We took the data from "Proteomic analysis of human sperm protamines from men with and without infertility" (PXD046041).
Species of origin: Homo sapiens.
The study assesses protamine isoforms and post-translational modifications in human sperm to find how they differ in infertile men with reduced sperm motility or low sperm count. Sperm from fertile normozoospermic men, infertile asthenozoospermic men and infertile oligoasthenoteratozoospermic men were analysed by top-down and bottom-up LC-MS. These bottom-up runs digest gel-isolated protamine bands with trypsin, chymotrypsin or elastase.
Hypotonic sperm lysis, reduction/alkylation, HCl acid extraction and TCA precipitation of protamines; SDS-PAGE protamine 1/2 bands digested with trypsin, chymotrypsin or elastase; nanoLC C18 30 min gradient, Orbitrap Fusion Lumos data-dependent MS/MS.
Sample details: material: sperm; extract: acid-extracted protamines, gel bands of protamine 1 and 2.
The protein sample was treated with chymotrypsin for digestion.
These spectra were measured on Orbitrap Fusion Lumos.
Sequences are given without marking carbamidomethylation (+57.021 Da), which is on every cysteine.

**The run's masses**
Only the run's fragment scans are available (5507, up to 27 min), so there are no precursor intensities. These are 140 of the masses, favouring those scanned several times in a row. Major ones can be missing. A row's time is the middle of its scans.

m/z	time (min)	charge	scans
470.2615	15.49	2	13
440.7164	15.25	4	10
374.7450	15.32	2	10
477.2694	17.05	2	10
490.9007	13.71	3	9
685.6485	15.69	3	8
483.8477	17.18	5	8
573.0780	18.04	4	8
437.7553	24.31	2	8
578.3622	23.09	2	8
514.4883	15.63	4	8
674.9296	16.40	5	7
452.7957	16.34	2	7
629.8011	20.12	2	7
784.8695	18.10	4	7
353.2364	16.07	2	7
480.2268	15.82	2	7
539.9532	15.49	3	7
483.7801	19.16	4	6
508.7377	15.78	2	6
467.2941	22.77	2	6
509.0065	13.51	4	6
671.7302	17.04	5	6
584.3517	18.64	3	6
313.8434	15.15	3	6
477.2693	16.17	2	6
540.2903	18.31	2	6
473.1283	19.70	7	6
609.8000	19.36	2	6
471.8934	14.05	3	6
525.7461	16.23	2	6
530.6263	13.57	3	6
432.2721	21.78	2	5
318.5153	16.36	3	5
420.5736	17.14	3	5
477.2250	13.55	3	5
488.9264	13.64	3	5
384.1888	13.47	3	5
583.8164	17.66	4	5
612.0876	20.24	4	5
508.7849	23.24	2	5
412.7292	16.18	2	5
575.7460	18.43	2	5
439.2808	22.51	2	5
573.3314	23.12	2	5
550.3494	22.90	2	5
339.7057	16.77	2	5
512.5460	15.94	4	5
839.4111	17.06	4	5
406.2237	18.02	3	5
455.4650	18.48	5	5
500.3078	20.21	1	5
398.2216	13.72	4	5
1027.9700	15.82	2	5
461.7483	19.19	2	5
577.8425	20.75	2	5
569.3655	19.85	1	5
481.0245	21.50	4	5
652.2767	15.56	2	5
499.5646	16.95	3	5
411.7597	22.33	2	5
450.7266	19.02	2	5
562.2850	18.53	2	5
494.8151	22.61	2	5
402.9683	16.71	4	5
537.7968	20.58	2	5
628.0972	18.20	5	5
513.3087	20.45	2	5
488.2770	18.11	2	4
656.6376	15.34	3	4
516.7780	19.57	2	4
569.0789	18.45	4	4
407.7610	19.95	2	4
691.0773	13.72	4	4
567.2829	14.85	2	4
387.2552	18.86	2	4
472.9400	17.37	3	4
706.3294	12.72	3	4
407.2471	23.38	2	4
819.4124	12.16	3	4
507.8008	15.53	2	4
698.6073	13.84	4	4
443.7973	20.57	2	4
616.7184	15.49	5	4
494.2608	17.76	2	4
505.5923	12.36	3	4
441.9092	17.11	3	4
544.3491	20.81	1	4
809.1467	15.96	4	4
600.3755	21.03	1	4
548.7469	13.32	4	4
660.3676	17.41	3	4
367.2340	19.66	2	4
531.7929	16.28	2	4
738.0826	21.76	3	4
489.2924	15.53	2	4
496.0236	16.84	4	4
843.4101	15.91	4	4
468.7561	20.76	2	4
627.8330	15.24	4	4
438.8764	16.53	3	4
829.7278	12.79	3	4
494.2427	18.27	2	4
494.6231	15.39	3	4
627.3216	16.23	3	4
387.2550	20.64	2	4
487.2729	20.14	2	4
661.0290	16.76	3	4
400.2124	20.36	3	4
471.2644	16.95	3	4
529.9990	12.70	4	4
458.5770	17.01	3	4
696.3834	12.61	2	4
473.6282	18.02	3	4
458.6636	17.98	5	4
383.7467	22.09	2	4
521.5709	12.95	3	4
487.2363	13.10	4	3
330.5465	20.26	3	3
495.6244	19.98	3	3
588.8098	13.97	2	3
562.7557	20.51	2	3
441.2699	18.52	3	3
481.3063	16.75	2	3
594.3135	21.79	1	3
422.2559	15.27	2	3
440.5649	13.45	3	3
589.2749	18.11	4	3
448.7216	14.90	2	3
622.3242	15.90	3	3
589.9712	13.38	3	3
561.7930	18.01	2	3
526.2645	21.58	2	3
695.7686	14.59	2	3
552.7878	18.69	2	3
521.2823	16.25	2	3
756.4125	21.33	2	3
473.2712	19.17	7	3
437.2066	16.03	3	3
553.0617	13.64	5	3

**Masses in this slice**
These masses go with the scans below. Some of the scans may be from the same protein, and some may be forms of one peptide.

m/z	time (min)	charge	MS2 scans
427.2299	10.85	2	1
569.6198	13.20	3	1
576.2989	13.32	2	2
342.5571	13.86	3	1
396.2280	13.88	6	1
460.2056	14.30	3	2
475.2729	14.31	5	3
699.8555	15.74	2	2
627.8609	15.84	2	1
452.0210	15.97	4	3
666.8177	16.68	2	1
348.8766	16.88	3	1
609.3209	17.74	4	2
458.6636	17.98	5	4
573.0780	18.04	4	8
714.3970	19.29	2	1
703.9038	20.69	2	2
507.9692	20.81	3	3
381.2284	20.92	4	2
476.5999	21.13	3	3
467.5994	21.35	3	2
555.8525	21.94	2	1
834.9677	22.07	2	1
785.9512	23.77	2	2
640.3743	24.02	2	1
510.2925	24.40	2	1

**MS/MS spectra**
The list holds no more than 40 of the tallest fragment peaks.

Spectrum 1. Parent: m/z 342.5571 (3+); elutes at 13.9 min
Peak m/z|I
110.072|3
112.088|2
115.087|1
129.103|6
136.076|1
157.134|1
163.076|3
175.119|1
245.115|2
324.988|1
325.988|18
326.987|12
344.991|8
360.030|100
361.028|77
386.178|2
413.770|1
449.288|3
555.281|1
Assignments: imm R-NH3 at 112.088 | y1 at 175.119 | y7^2+ at 413.770 | y8^2+ at 449.288
Candidate: KAISVPRVR 0.70

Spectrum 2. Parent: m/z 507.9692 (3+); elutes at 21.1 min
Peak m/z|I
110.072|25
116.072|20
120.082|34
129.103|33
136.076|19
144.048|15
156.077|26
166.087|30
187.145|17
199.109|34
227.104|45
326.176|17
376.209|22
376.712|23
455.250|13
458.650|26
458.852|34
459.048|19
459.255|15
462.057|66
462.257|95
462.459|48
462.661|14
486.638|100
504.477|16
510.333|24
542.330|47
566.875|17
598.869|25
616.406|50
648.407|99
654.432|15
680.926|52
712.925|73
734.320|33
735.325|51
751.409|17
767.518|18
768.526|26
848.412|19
Assignments: a2 at 199.109 | b2 at 227.104 | b3 at 326.176 | prec-CH4SO^3+ at 486.638 | y9-CH4SO^2+ at 510.333 | y9^2+ at 542.330 | y10-CH4SO^2+ at 566.875 | y10^2+ at 598.869 | y11-CH4SO^2+ at 616.406 | y11^2+ at 648.407 | y12-CH4SO^2+ at 680.926 | y12^2+ at 712.925
Candidate: PEVLPKPRM[Oxidation]RGLL 0.85

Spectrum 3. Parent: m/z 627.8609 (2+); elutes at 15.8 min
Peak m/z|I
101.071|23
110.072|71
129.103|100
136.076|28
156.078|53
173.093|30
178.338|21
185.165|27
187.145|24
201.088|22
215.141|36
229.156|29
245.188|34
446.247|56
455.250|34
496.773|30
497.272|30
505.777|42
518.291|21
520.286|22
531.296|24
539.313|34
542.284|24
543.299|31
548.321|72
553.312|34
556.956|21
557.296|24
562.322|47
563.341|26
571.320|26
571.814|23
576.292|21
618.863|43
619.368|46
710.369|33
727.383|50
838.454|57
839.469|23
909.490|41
Assignments: imm Q at 101.071 | a2 at 173.093 | b2 at 201.088 | y2 at 245.188 | b9-H2O^2+ at 446.247 | b9^2+ at 455.250 | b10-H2O^2+ at 496.773 | b10-H2O^2+ M+1 at 497.272 | b10^2+ at 505.777 | b11-H2O^2+ at 553.312 | b11^2+ at 562.322 | y11^2+ at 563.341 | prec-H2O^2+ at 618.863 | prec-H2O^2+ M+1 at 619.368 | b7 at 710.369 | b8 at 838.454 | b9 at 909.490
Candidate: EAPRGQAKATLL 0.99

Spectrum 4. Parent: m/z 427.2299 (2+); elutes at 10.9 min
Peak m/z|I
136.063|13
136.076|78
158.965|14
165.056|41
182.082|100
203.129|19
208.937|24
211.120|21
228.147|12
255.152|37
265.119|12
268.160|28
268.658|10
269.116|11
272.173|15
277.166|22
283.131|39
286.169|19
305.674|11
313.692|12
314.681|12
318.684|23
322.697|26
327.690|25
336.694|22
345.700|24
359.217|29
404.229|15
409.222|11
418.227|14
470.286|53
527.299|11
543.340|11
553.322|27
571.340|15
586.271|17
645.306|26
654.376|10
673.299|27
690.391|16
Assignments: imm Y at 136.076 | y1 at 182.082 | b2-NH3 at 211.120 | b2 at 228.147 | y2-H2O at 265.119 | b5-H2O^2+ at 277.166 | y2 at 283.131 | b5^2+ at 286.169 | b6-H2O^2+ at 327.690 | b6^2+ at 336.694 | prec-H2O^2+ at 418.227 | b4 at 470.286 | a5 at 543.340 | b5-H2O at 553.322 | b5 at 571.340 | b6-H2O at 654.376
Candidate: ARNKTTY 0.98

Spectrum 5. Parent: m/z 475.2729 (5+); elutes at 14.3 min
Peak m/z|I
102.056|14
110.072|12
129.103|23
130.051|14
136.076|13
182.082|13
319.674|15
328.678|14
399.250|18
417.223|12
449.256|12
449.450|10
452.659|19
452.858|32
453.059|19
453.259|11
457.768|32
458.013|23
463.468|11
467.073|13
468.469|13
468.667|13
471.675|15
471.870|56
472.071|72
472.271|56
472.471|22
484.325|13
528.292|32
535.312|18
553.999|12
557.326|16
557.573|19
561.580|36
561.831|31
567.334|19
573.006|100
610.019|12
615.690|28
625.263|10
Assignments: a1 at 102.056 | b1 at 130.051 | b6-H2O^2+ at 319.674 | b6^2+ at 328.678 | int GRGK at 399.250 | prec-H2O^5+ at 471.675 | prec-NH3^5+ at 471.870 | prec-NH3^5+ M+1 at 472.071 | prec-NH3^5+ M+2 at 472.271 | prec-NH3^5+ M+3 at 472.471 | b5 at 528.292 | y16^3+ at 553.999 | y17^3+ at 573.006 | y18^3+ at 615.690
Candidate: [Acetyl]-SGRGKQGGKARAKSKSRSSRAGL 0.30

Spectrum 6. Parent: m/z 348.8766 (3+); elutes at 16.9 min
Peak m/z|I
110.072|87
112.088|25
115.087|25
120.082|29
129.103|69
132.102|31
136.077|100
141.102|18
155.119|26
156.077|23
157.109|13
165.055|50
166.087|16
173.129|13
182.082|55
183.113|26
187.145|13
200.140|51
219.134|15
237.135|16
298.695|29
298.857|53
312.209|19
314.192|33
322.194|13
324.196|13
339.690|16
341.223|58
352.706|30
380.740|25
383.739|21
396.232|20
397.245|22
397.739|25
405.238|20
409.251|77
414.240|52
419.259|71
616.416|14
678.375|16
Assignments: imm R-NH3 at 112.088 | y1 at 132.102 | a2 at 200.140 | y2 at 219.134 | y7^2+ at 380.740 | b8-NH3^2+ at 405.238 | y8^2+ at 409.251 | y5 at 616.416
Candidate: NLGGSKRISI 0.99

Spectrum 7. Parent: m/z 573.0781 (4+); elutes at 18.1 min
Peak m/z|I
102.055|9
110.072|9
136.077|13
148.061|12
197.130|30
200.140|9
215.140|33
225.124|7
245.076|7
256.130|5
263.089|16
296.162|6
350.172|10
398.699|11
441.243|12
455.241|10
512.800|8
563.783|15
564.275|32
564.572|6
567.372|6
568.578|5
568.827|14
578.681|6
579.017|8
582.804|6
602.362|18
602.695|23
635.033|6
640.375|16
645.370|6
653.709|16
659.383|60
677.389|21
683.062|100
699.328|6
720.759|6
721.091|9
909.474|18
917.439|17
Assignments: a1 at 102.055 | imm H at 110.072 | a2 at 215.140 | b2-H2O at 225.124 | b3-H2O at 296.162 | y9^2+ at 567.372 | prec-H2O^4+ at 568.578 | prec-NH3^4+ at 568.827 | y14^3+ at 578.681 | y14^3+ M+1 at 579.017 | y15^3+ at 602.362 | y15^3+ M+1 at 602.695 | y16^3+ at 640.375 | y17^3+ at 659.383 | y18^3+ at 683.062 | y19^3+ at 720.759 | y19^3+ M+1 at 721.091
Candidate: ELAGNASRDNKKTRIIPRHL 0.90

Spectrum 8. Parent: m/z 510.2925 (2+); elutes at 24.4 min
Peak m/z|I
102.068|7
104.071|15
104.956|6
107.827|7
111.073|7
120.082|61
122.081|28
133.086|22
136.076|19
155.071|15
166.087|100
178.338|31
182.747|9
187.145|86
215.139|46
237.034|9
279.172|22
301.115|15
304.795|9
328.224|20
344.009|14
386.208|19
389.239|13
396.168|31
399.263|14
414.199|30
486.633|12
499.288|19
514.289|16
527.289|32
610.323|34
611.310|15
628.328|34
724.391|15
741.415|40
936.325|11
Assignments: imm F at 120.082 | y1 at 166.087 | a2 at 187.145 | b2 at 215.139 | y2 at 279.172 | int ADN at 301.115 | b3 at 328.224 | b4 at 399.263 | int IADN at 414.199 | b5 at 514.289 | b6-H2O at 610.323 | b6-NH3 at 611.310 | b6 at 628.328 | b7-NH3 at 724.391 | b7 at 741.415
Candidate: TIIADNIIF 0.99

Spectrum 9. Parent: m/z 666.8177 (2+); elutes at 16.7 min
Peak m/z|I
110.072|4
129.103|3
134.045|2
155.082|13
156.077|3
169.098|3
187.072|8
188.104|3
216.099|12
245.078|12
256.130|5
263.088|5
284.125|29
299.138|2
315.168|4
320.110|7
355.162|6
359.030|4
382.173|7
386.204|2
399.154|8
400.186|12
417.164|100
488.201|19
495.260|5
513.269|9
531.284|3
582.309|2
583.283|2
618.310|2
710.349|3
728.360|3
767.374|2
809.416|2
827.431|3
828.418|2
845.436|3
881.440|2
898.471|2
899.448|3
Assignments: y1 at 134.045 | int PG at 155.082 | int AP at 169.098 | int GE at 187.072 | a2 at 188.104 | b2 at 216.099 | y2-H2O at 245.078 | y2 at 263.088 | int PGE at 284.125 | b3-H2O at 299.138 | int SQV at 315.168 | y3 at 320.110 | int APGE at 355.162 | int SQVA at 386.204 | y4-H2O at 399.154 | b4-H2O at 400.186 | y4 at 417.164 | y5 at 488.201 | b5-H2O at 513.269 | b5 at 531.284 | b6 at 618.310 | b7-H2O at 728.360 | b8-H2O at 827.431 | b8-NH3 at 828.418 | b8 at 845.436 | b9-H2O at 898.471 | b9-NH3 at 899.448
Candidate: NTTTISQVAPGED 0.99

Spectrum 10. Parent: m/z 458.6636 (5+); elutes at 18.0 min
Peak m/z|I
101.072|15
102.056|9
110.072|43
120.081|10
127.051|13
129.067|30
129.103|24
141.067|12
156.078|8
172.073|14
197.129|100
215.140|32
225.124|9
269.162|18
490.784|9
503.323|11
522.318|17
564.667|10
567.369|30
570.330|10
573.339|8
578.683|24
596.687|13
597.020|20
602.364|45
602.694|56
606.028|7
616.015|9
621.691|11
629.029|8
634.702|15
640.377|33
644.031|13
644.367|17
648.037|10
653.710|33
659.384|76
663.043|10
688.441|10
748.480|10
The same neutral mass as scan 7, at another charge and at about the same time. The peaks in common include scan 7's y9^2+, y14^3+, y15^3+, y16^3+ and y17^3+.
Assignments: int AG-CO at 101.072 | a1 at 102.056 | imm H at 110.072 | int AG at 129.067 | int GN at 172.073 | a2 at 215.140 | b2-H2O at 225.124 | y2 at 269.162 | y8^2+ at 503.323 | y4 at 522.318 | y9^2+ at 567.369 | y14^3+ at 578.683 | y15^3+ at 602.364 | y15^3+ M+1 at 602.694 | y16^3+ at 640.377 | y17^3+ at 659.384 | y11^2+ at 688.441 | y6 at 748.480
Candidate: ELAGNASRDNKKTRIIPRHL 0.99

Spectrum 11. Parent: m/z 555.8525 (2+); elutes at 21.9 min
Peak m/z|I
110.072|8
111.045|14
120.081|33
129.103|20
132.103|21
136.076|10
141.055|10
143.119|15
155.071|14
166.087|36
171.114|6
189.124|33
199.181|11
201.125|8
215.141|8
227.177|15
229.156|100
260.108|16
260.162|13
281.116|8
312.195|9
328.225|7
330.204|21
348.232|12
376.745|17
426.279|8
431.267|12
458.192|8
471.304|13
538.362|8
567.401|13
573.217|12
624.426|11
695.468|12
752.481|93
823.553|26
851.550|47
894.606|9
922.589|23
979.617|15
Assignments: y1 at 132.103 | y2-H2O at 171.114 | y2 at 189.124 | y3 at 260.162 | b7^2+ at 348.232 | b8^2+ at 376.745 | b9^2+ at 426.279 | b5 at 567.401 | b6 at 624.426 | b8 at 752.481 | a9 at 823.553 | b9 at 851.550 | b10 at 922.589 | b11 at 979.617
Candidate: RVIVVGAGVAGL 0.99

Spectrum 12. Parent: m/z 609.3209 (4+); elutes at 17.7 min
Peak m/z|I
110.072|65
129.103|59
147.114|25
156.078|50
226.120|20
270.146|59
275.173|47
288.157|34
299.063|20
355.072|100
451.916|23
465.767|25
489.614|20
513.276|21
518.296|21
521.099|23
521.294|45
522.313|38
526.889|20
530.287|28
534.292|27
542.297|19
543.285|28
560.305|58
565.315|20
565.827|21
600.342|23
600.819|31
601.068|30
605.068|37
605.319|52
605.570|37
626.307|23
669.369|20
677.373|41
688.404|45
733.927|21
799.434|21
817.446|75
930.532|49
Assignments: imm H at 110.072 | b11^3+ at 451.916 | b12^3+ at 489.614 | b14^3+ at 565.315 | prec-NH3^4+ at 605.068 | prec-NH3^4+ M+1 at 605.319 | prec-NH3^4+ M+2 at 605.570 | y5 at 626.307 | b11^2+ at 677.373 | b12^2+ at 733.927
Candidate: RRNVKRTSPEELLNDHAREN 0.60

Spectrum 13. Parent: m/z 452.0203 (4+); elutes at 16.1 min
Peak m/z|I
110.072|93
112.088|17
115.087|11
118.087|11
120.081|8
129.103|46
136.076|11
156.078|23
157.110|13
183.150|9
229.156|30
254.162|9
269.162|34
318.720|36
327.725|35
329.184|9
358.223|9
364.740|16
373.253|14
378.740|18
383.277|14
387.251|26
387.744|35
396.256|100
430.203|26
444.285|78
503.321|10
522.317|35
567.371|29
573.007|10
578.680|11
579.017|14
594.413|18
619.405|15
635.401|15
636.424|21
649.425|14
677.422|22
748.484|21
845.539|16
Against scan 10, the neutral mass is about 484.23 Da lighter. The peaks in common include scan 10's y2, y4, y6, y8^2+, y9^2+ and y14^3+.
Assignments: imm H at 110.072 | imm R-NH3 at 112.088 | y2 at 269.162 | int RII at 383.277 | b4 at 430.203 | y7-NH3^2+ at 444.285 | y8^2+ at 503.321 | y4 at 522.317 | y9^2+ at 567.371 | y14^3+ at 578.680 | y14^3+ M+1 at 579.017 | y5 at 635.401 | y6 at 748.484
Candidate: ASRDNKKTRIIPRHL 0.99

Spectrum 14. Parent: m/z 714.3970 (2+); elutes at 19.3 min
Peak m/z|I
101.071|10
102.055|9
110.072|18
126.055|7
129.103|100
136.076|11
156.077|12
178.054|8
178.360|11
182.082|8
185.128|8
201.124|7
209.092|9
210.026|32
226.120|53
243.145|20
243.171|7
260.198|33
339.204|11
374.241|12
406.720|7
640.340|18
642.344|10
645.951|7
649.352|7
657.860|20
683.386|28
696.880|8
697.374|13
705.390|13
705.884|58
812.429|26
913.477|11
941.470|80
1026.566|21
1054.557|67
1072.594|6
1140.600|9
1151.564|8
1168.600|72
Assignments: imm E at 102.055 | b2 at 185.128 | int NK at 243.145 | y2-NH3 at 243.171 | y2 at 260.198 | y3 at 374.241 | b7^2+ at 406.720 | b11-NH3^2+ at 640.340 | y11^2+ at 657.860 | b6 at 683.386 | prec-H2O^2+ at 705.390 | prec-NH3^2+ at 705.884 | b7 at 812.429 | a8 at 913.477 | b8 at 941.470 | a9 at 1026.566 | b9 at 1054.557 | a10 at 1140.600 | b10-NH3 at 1151.564 | b10 at 1168.600
Candidate: LAIRNDEELNKL 0.99

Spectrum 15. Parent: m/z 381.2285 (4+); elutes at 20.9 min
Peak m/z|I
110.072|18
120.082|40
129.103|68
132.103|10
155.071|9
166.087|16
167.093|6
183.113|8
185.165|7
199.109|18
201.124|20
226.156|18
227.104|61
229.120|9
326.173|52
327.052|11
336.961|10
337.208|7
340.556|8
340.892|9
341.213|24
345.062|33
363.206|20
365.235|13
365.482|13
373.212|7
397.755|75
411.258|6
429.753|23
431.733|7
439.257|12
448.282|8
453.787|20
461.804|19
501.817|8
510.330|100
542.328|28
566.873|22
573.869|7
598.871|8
Same neutral mass as scan 2, at another charge and at about the same time. Recurring here: that scan's b2, b3, y9^2+ and y10^2+.
Assignments: y1 at 132.103 | a2 at 199.109 | b2 at 227.104 | b3 at 326.173 | y7-CH4SO^2+ at 397.755 | y7^2+ at 429.753 | b4 at 439.257 | y9-CH4SO^2+ at 510.330 | y9^2+ at 542.328 | y10-CH4SO^2+ at 566.873 | y10^2+ at 598.871
Candidate: PEVLPKPRM[Oxidation]RGLL 0.85

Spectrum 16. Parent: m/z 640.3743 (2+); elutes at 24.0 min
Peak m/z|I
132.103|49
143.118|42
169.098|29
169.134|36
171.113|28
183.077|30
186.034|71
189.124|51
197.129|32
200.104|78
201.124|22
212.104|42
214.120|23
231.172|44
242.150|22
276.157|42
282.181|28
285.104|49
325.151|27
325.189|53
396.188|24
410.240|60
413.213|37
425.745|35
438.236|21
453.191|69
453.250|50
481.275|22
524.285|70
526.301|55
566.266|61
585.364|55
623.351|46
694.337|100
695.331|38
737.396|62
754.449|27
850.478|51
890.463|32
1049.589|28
Assignments: y1 at 132.103 | b2-NH3 at 183.077 | b2 at 200.104 | int GGV at 214.120 | y2 at 231.172 | int LPN at 325.189 | b5-NH3 at 396.188 | b5 at 413.213 | int PNIQ at 453.250 | int PNIQA at 524.285 | b6 at 526.301 | b7 at 623.351 | b8 at 737.396 | y7 at 754.449 | b9 at 850.478 | b11 at 1049.589
Candidate: AQGGVLPNIQAVL 0.99

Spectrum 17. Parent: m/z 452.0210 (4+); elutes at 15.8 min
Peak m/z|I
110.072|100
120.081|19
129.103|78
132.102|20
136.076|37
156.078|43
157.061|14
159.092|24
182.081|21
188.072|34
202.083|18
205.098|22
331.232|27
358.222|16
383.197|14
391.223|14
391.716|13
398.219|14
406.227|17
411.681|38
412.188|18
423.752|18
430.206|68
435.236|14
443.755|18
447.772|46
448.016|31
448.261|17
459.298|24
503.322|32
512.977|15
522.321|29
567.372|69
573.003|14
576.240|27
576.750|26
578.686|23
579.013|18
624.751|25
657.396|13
Same precursor as scan 13 and at about the same time. The peaks in common include scan 13's b4, y4, y8^2+, y9^2+ and y14^3+.
Assignments: imm H at 110.072 | y1 at 132.102 | int PRH at 391.223 | b7-H2O^2+ at 391.716 | b4-H2O at 412.188 | b4 at 430.206 | prec-NH3^4+ at 447.772 | y11^3+ at 459.298 | y8^2+ at 503.322 | b13^3+ at 512.977 | y4 at 522.321 | y9^2+ at 567.372 | y14^3+ at 578.686
Candidate: ASRDNKKTRIIPRHL 0.99

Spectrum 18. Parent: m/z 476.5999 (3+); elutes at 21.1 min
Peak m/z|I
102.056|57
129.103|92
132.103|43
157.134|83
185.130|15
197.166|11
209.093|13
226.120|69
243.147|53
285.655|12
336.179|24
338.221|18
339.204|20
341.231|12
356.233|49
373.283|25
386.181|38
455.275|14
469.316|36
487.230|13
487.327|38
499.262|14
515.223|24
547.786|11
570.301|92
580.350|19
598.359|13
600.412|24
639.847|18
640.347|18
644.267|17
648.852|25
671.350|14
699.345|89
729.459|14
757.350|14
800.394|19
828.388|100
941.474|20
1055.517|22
Assignments: imm E at 102.056 | y1 at 132.103 | a2 at 157.134 | b2 at 185.130 | int NK at 243.147 | b5^2+ at 285.655 | b3 at 341.231 | int LNK at 356.233 | y3 at 373.283 | int RND at 386.181 | b4 at 455.275 | y4-H2O at 469.316 | y4 at 487.327 | int IRND at 499.262 | int RNDE at 515.223 | b5 at 570.301 | y5 at 600.412 | b11-H2O^2+ at 639.847 | b11-H2O^2+ M+1 at 640.347 | b11^2+ at 648.852 | a6 at 671.350 | b6 at 699.345 | y6 at 729.459 | a7 at 800.394 | b7 at 828.388 | b8 at 941.474 | b9 at 1055.517
Candidate: AIRNDEELNKLL 0.99

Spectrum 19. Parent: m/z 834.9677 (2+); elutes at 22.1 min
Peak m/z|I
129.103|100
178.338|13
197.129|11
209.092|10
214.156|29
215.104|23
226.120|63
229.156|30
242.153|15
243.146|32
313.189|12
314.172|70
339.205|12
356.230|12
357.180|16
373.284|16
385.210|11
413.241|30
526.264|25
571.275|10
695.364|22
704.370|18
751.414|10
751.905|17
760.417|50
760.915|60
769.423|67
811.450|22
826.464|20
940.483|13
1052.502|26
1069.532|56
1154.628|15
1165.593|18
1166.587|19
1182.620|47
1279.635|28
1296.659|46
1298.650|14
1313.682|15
Compared with scan 18, the neutral mass is about 241.14 Da heavier. Recurring here: that scan's y3. Moved by the same mass: that scan's b5 to 811.450 (b7 here), b6 to 940.483 (b8 here), b7 to 1069.532 (b9 here), b8 to 1182.620 (b10 here), b9 to 1296.659 (b11 here).
Assignments: a2 at 214.156 | b2 at 242.153 | int NK at 243.146 | b3 at 313.189 | int LNK at 356.230 | int ELN at 357.180 | y3 at 373.284 | b9-H2O^2+ at 526.264 | b12-NH3^2+ at 704.370 | b13-H2O^2+ at 760.417 | b13-NH3^2+ at 760.915 | b13^2+ at 769.423 | b7 at 811.450 | prec-NH3^2+ at 826.464 | b8 at 940.483 | b9-NH3 at 1052.502 | b9 at 1069.532 | a10 at 1154.628 | b10-NH3 at 1165.593 | b10-NH3 M+1 at 1166.587 | b10 at 1182.620 | b11-NH3 at 1279.635 | b11 at 1296.659
Candidate: QLAIRNDEELNKLL 0.99

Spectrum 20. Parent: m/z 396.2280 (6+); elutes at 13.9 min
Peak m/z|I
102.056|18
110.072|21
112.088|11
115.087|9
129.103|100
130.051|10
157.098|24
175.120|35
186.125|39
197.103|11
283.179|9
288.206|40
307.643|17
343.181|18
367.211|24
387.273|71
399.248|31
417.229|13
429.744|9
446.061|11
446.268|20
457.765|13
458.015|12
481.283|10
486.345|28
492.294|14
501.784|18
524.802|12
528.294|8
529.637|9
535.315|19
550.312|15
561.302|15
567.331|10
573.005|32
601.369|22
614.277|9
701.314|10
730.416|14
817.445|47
Assignments: a1 at 102.056 | imm R-NH3 at 112.088 | b1 at 130.051 | b3 at 343.181 | y8^2+ at 417.229 | y9^2+ at 481.283 | y14^3+ at 492.294 | y10^2+ at 524.802 | b5 at 528.294 | y17^3+ at 573.005
Candidate: [Acetyl]-SGRGKQGGKARAKSKSRSSRAGL 0.35

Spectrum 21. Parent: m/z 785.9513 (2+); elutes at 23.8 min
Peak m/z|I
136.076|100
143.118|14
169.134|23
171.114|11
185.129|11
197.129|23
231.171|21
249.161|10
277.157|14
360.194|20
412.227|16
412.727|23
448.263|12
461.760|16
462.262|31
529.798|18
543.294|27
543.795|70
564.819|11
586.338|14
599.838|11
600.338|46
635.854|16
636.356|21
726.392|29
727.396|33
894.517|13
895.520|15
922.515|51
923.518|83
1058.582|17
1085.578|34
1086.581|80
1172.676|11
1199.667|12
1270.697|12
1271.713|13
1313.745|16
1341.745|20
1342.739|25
Assignments: imm Y at 136.076 | y2 at 231.171 | int PVY at 360.194 | b9^2+ at 412.227 | b10^2+ at 461.760 | b11^2+ at 543.294 | b12^2+ at 599.838 | b8 at 726.392 | a10 at 894.517 | b10 at 922.515 | b11 at 1085.578
Candidate: AERIGAGAPVYLAAVL 0.90

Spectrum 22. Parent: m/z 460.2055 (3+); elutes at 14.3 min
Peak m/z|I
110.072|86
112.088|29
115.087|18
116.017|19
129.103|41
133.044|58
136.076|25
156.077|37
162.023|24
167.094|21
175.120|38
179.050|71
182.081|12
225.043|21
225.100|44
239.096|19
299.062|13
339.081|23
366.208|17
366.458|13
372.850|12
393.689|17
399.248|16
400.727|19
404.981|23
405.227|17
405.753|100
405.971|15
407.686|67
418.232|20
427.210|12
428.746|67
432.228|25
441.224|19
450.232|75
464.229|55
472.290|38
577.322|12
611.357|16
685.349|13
Assignments: imm H at 110.072 | imm R-NH3 at 112.088 | imm C(cam) at 133.044 | y1 at 179.050 | b2 at 225.100 | y2 at 339.081 | b7^2+ at 407.686 | b8^2+ at 464.229
Candidate: SHGTRM[Oxidation]QIICC 0.99

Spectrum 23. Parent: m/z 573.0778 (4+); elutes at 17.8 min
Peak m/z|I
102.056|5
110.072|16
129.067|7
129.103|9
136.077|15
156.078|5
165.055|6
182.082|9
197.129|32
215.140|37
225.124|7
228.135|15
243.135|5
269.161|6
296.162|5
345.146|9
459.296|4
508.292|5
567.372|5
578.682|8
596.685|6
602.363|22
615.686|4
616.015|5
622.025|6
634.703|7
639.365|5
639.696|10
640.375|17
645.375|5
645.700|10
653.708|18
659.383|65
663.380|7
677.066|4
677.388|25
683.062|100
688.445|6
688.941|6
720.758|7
Same neutral mass as scan 10, in a different charge state and at about the same time. Shared peaks include scan 10's y2, y9^2+, y11^2+, y14^3+, y15^3+, y16^3+ and y17^3+.
Assignments: a1 at 102.056 | imm H at 110.072 | int AG at 129.067 | a2 at 215.140 | b2-H2O at 225.124 | b2 at 243.135 | y2 at 269.161 | b3-H2O at 296.162 | y11^3+ at 459.296 | y9^2+ at 567.372 | y14^3+ at 578.682 | y15^3+ at 602.363 | y16^3+ at 640.375 | y17^3+ at 659.383 | y18^3+ at 683.062 | y11^2+ at 688.445 | y11^2+ M+1 at 688.941 | y19^3+ at 720.758
Candidate: ELAGNASRDNKKTRIIPRHL 0.90

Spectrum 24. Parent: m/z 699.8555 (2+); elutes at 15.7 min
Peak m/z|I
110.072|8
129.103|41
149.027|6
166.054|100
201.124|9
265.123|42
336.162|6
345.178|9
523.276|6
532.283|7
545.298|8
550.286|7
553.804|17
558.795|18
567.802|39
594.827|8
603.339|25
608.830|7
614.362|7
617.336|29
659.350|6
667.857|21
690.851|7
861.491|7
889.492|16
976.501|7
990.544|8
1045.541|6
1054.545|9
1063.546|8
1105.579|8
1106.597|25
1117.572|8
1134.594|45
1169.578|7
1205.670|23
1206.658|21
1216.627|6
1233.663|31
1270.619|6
Assignments: y1 at 166.054 | y2-CH4SO at 201.124 | y2 at 265.123 | y3 at 336.162 | b3 at 345.178 | b9-H2O^2+ at 523.276 | b9^2+ at 532.283 | b10-H2O^2+ at 558.795 | b10^2+ at 567.802 | b5 at 614.362 | b11^2+ at 617.336 | prec-CH4SO^2+ at 667.857 | prec-H2O^2+ at 690.851 | b7 at 889.492 | y9-CH4SO at 990.544 | b9-H2O at 1045.541 | y9 at 1054.545 | a10 at 1106.597 | b10-NH3 at 1117.572 | b10 at 1134.594 | y10 at 1169.578 | a11 at 1205.670 | b11-NH3 at 1216.627 | b11 at 1233.663 | y11 at 1270.619
Candidate: KTDLRFQSSAVM[Oxidation] 0.99

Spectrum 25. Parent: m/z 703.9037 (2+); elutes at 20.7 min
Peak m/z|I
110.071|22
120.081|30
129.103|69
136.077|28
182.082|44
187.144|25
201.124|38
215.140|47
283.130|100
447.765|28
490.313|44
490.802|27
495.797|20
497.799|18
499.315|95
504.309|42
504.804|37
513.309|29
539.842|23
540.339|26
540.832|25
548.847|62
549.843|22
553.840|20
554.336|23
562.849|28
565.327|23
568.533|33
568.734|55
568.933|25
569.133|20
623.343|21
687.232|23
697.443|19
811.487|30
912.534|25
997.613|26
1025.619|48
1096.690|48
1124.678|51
Assignments: imm Y at 136.077 | y1 at 182.082 | int VT at 201.124 | a2 at 215.140 | y2 at 283.130 | b8-H2O^2+ at 447.765 | y9-H2O^2+ at 495.797 | b9-H2O^2+ at 504.309 | b9-NH3^2+ at 504.804 | b9^2+ at 513.309 | b10-H2O^2+ at 553.840 | b10-NH3^2+ at 554.336 | b10^2+ at 562.849 | b6 at 697.443 | b7 at 811.487 | b8 at 912.534 | b9 at 1025.619 | a10 at 1096.690 | b10 at 1124.678
Candidate: ELRKGINTLVTY 0.99

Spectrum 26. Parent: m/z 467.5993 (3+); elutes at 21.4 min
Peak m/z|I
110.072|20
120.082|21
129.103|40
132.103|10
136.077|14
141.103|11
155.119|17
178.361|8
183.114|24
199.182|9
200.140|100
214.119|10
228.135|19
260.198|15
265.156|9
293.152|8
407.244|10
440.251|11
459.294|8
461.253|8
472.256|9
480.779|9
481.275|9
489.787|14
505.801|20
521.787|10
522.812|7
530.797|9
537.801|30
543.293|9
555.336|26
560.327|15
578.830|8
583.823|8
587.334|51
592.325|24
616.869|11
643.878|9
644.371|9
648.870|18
Assignments: imm H at 110.072 | imm F at 120.082 | y1 at 132.103 | a2 at 200.140 | int VN at 214.119 | b2 at 228.135 | y2 at 260.198 | y6^2+ at 407.244 | y7^2+ at 480.779 | y8-CH4SO^2+ at 505.801 | y8^2+ at 537.801 | y9-CH4SO^2+ at 555.336 | y9^2+ at 587.334 | y10^2+ at 643.878
Candidate: NLVNFHRM[Oxidation]IKL 0.85; alternatively NLVNFH[Oxidation]RMIKL 0.10

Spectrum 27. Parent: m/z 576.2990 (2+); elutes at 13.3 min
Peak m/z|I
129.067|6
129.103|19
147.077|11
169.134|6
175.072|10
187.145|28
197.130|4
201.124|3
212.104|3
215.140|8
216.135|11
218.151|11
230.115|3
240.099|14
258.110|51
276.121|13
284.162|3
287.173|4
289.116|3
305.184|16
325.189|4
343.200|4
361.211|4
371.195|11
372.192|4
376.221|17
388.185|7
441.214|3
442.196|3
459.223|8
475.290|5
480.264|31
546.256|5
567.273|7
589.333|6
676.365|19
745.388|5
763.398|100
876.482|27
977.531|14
Assignments: b2 at 201.124 | b3-H2O at 284.162 | b4-H2O at 371.195 | y5 at 589.333 | y6 at 676.365 | y7-H2O at 745.388 | y7 at 763.398
Candidate: SLTSSSSVRVE 0.90
Likely also present: SSTISSNVASKA (2+), giving b2 at 175.072 | y2 at 218.151 | b3 at 276.121 | y3 at 305.184 | y4 at 376.221 | y5 at 475.290 | y9 at 876.482 | y10 at 977.531

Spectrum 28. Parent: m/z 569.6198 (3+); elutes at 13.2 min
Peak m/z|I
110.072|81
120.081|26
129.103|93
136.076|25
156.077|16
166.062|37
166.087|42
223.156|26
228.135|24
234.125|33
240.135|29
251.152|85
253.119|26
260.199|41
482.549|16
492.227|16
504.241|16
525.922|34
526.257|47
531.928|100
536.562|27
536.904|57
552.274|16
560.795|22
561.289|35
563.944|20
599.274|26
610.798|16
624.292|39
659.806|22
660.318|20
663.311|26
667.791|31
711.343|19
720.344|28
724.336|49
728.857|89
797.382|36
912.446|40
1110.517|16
Assignments: imm H at 110.072 | a2 at 223.156 | b2 at 251.152 | y2 at 260.199 | y13^3+ at 531.928 | prec-NH3^3+ at 563.944 | b10^2+ at 624.292 | b11^2+ at 659.806 | y12-NH3^2+ at 720.344 | b12^2+ at 724.336 | y12^2+ at 728.857 | y13^2+ at 797.382 | b9 at 1110.517
Candidate: LHQSREETEHAEKL 0.90

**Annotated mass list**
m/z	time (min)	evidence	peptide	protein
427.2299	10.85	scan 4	ARNKTTY	PLA2G2A
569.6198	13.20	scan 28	LHQSREETEHAEKL	FTMT
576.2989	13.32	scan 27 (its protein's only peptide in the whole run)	SLTSSSSVRVE	CISD1 (rests on one peptide)
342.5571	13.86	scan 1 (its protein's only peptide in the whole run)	KAISVPRVR (uncertain)	DSP, if the peptide is right (rests on one peptide)
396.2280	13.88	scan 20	[Acetyl]-SGRGKQGGKARAKSKSRSSRAGL (only a guess)	H2AC1, if the peptide is right
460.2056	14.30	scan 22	SHGTRM[Oxidation]QIICC	ACRV1
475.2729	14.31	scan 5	[Acetyl]-SGRGKQGGKARAKSKSRSSRAGL (only a guess)	H2AC1, if the peptide is right
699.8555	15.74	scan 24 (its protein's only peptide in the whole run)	KTDLRFQSSAVM[Oxidation]	H3C1 (or a close relative) (rests on one peptide)
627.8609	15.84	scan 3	EAPRGQAKATLL	H1-7
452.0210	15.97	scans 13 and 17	ASRDNKKTRIIPRHL	H2AC1
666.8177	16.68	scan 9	NTTTISQVAPGED	H2AB1 (or a close relative)
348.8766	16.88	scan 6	NLGGSKRISI	KRT5 (or a close relative), a contaminant
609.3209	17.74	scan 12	RRNVKRTSPEELLNDHAREN (uncertain)	SPANXB1, if the peptide is right
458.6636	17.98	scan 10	ELAGNASRDNKKTRIIPRHL	H2AC1
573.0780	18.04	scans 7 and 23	ELAGNASRDNKKTRIIPRHL	H2AC1
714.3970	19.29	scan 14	LAIRNDEELNKL	H2AC1 (or a close relative)
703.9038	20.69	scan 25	ELRKGINTLVTY	COX5A
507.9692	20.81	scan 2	PEVLPKPRM[Oxidation]RGLL	COX6C
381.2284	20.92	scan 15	PEVLPKPRM[Oxidation]RGLL	COX6C
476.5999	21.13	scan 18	AIRNDEELNKLL	H2AC1 (or a close relative)
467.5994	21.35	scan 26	NLVNFHRM[Oxidation]IKL (site uncertain)	PLA2G2A
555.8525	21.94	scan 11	RVIVVGAGVAGL	IL4I1
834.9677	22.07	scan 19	QLAIRNDEELNKLL	H2AC1 (or a close relative)
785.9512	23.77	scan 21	AERIGAGAPVYLAAVL	H2AC1
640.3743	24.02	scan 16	AQGGVLPNIQAVL	H2AC1 (or a close relative)
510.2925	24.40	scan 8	TIIADNIIF	SSBP1

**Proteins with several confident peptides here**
- Scans 4 and 26: 2 peptides of Phospholipase A2, membrane associated (PLA2G2A, P14555). These scans cover residues 21-31 and 119-125 of its 144 residues.
- Scans 7, 10, 13, 14, 16, 17, 18, 19, 21 and 23: 7 peptides of Histone H2A type 1-A (H2AC1, Q96QV6). These scans cover residues 41-56, 65-98 and 104-116 of its 131 residues. 4 of the peptides could also come from a close relative. Scans 5 and 20 may belong here too.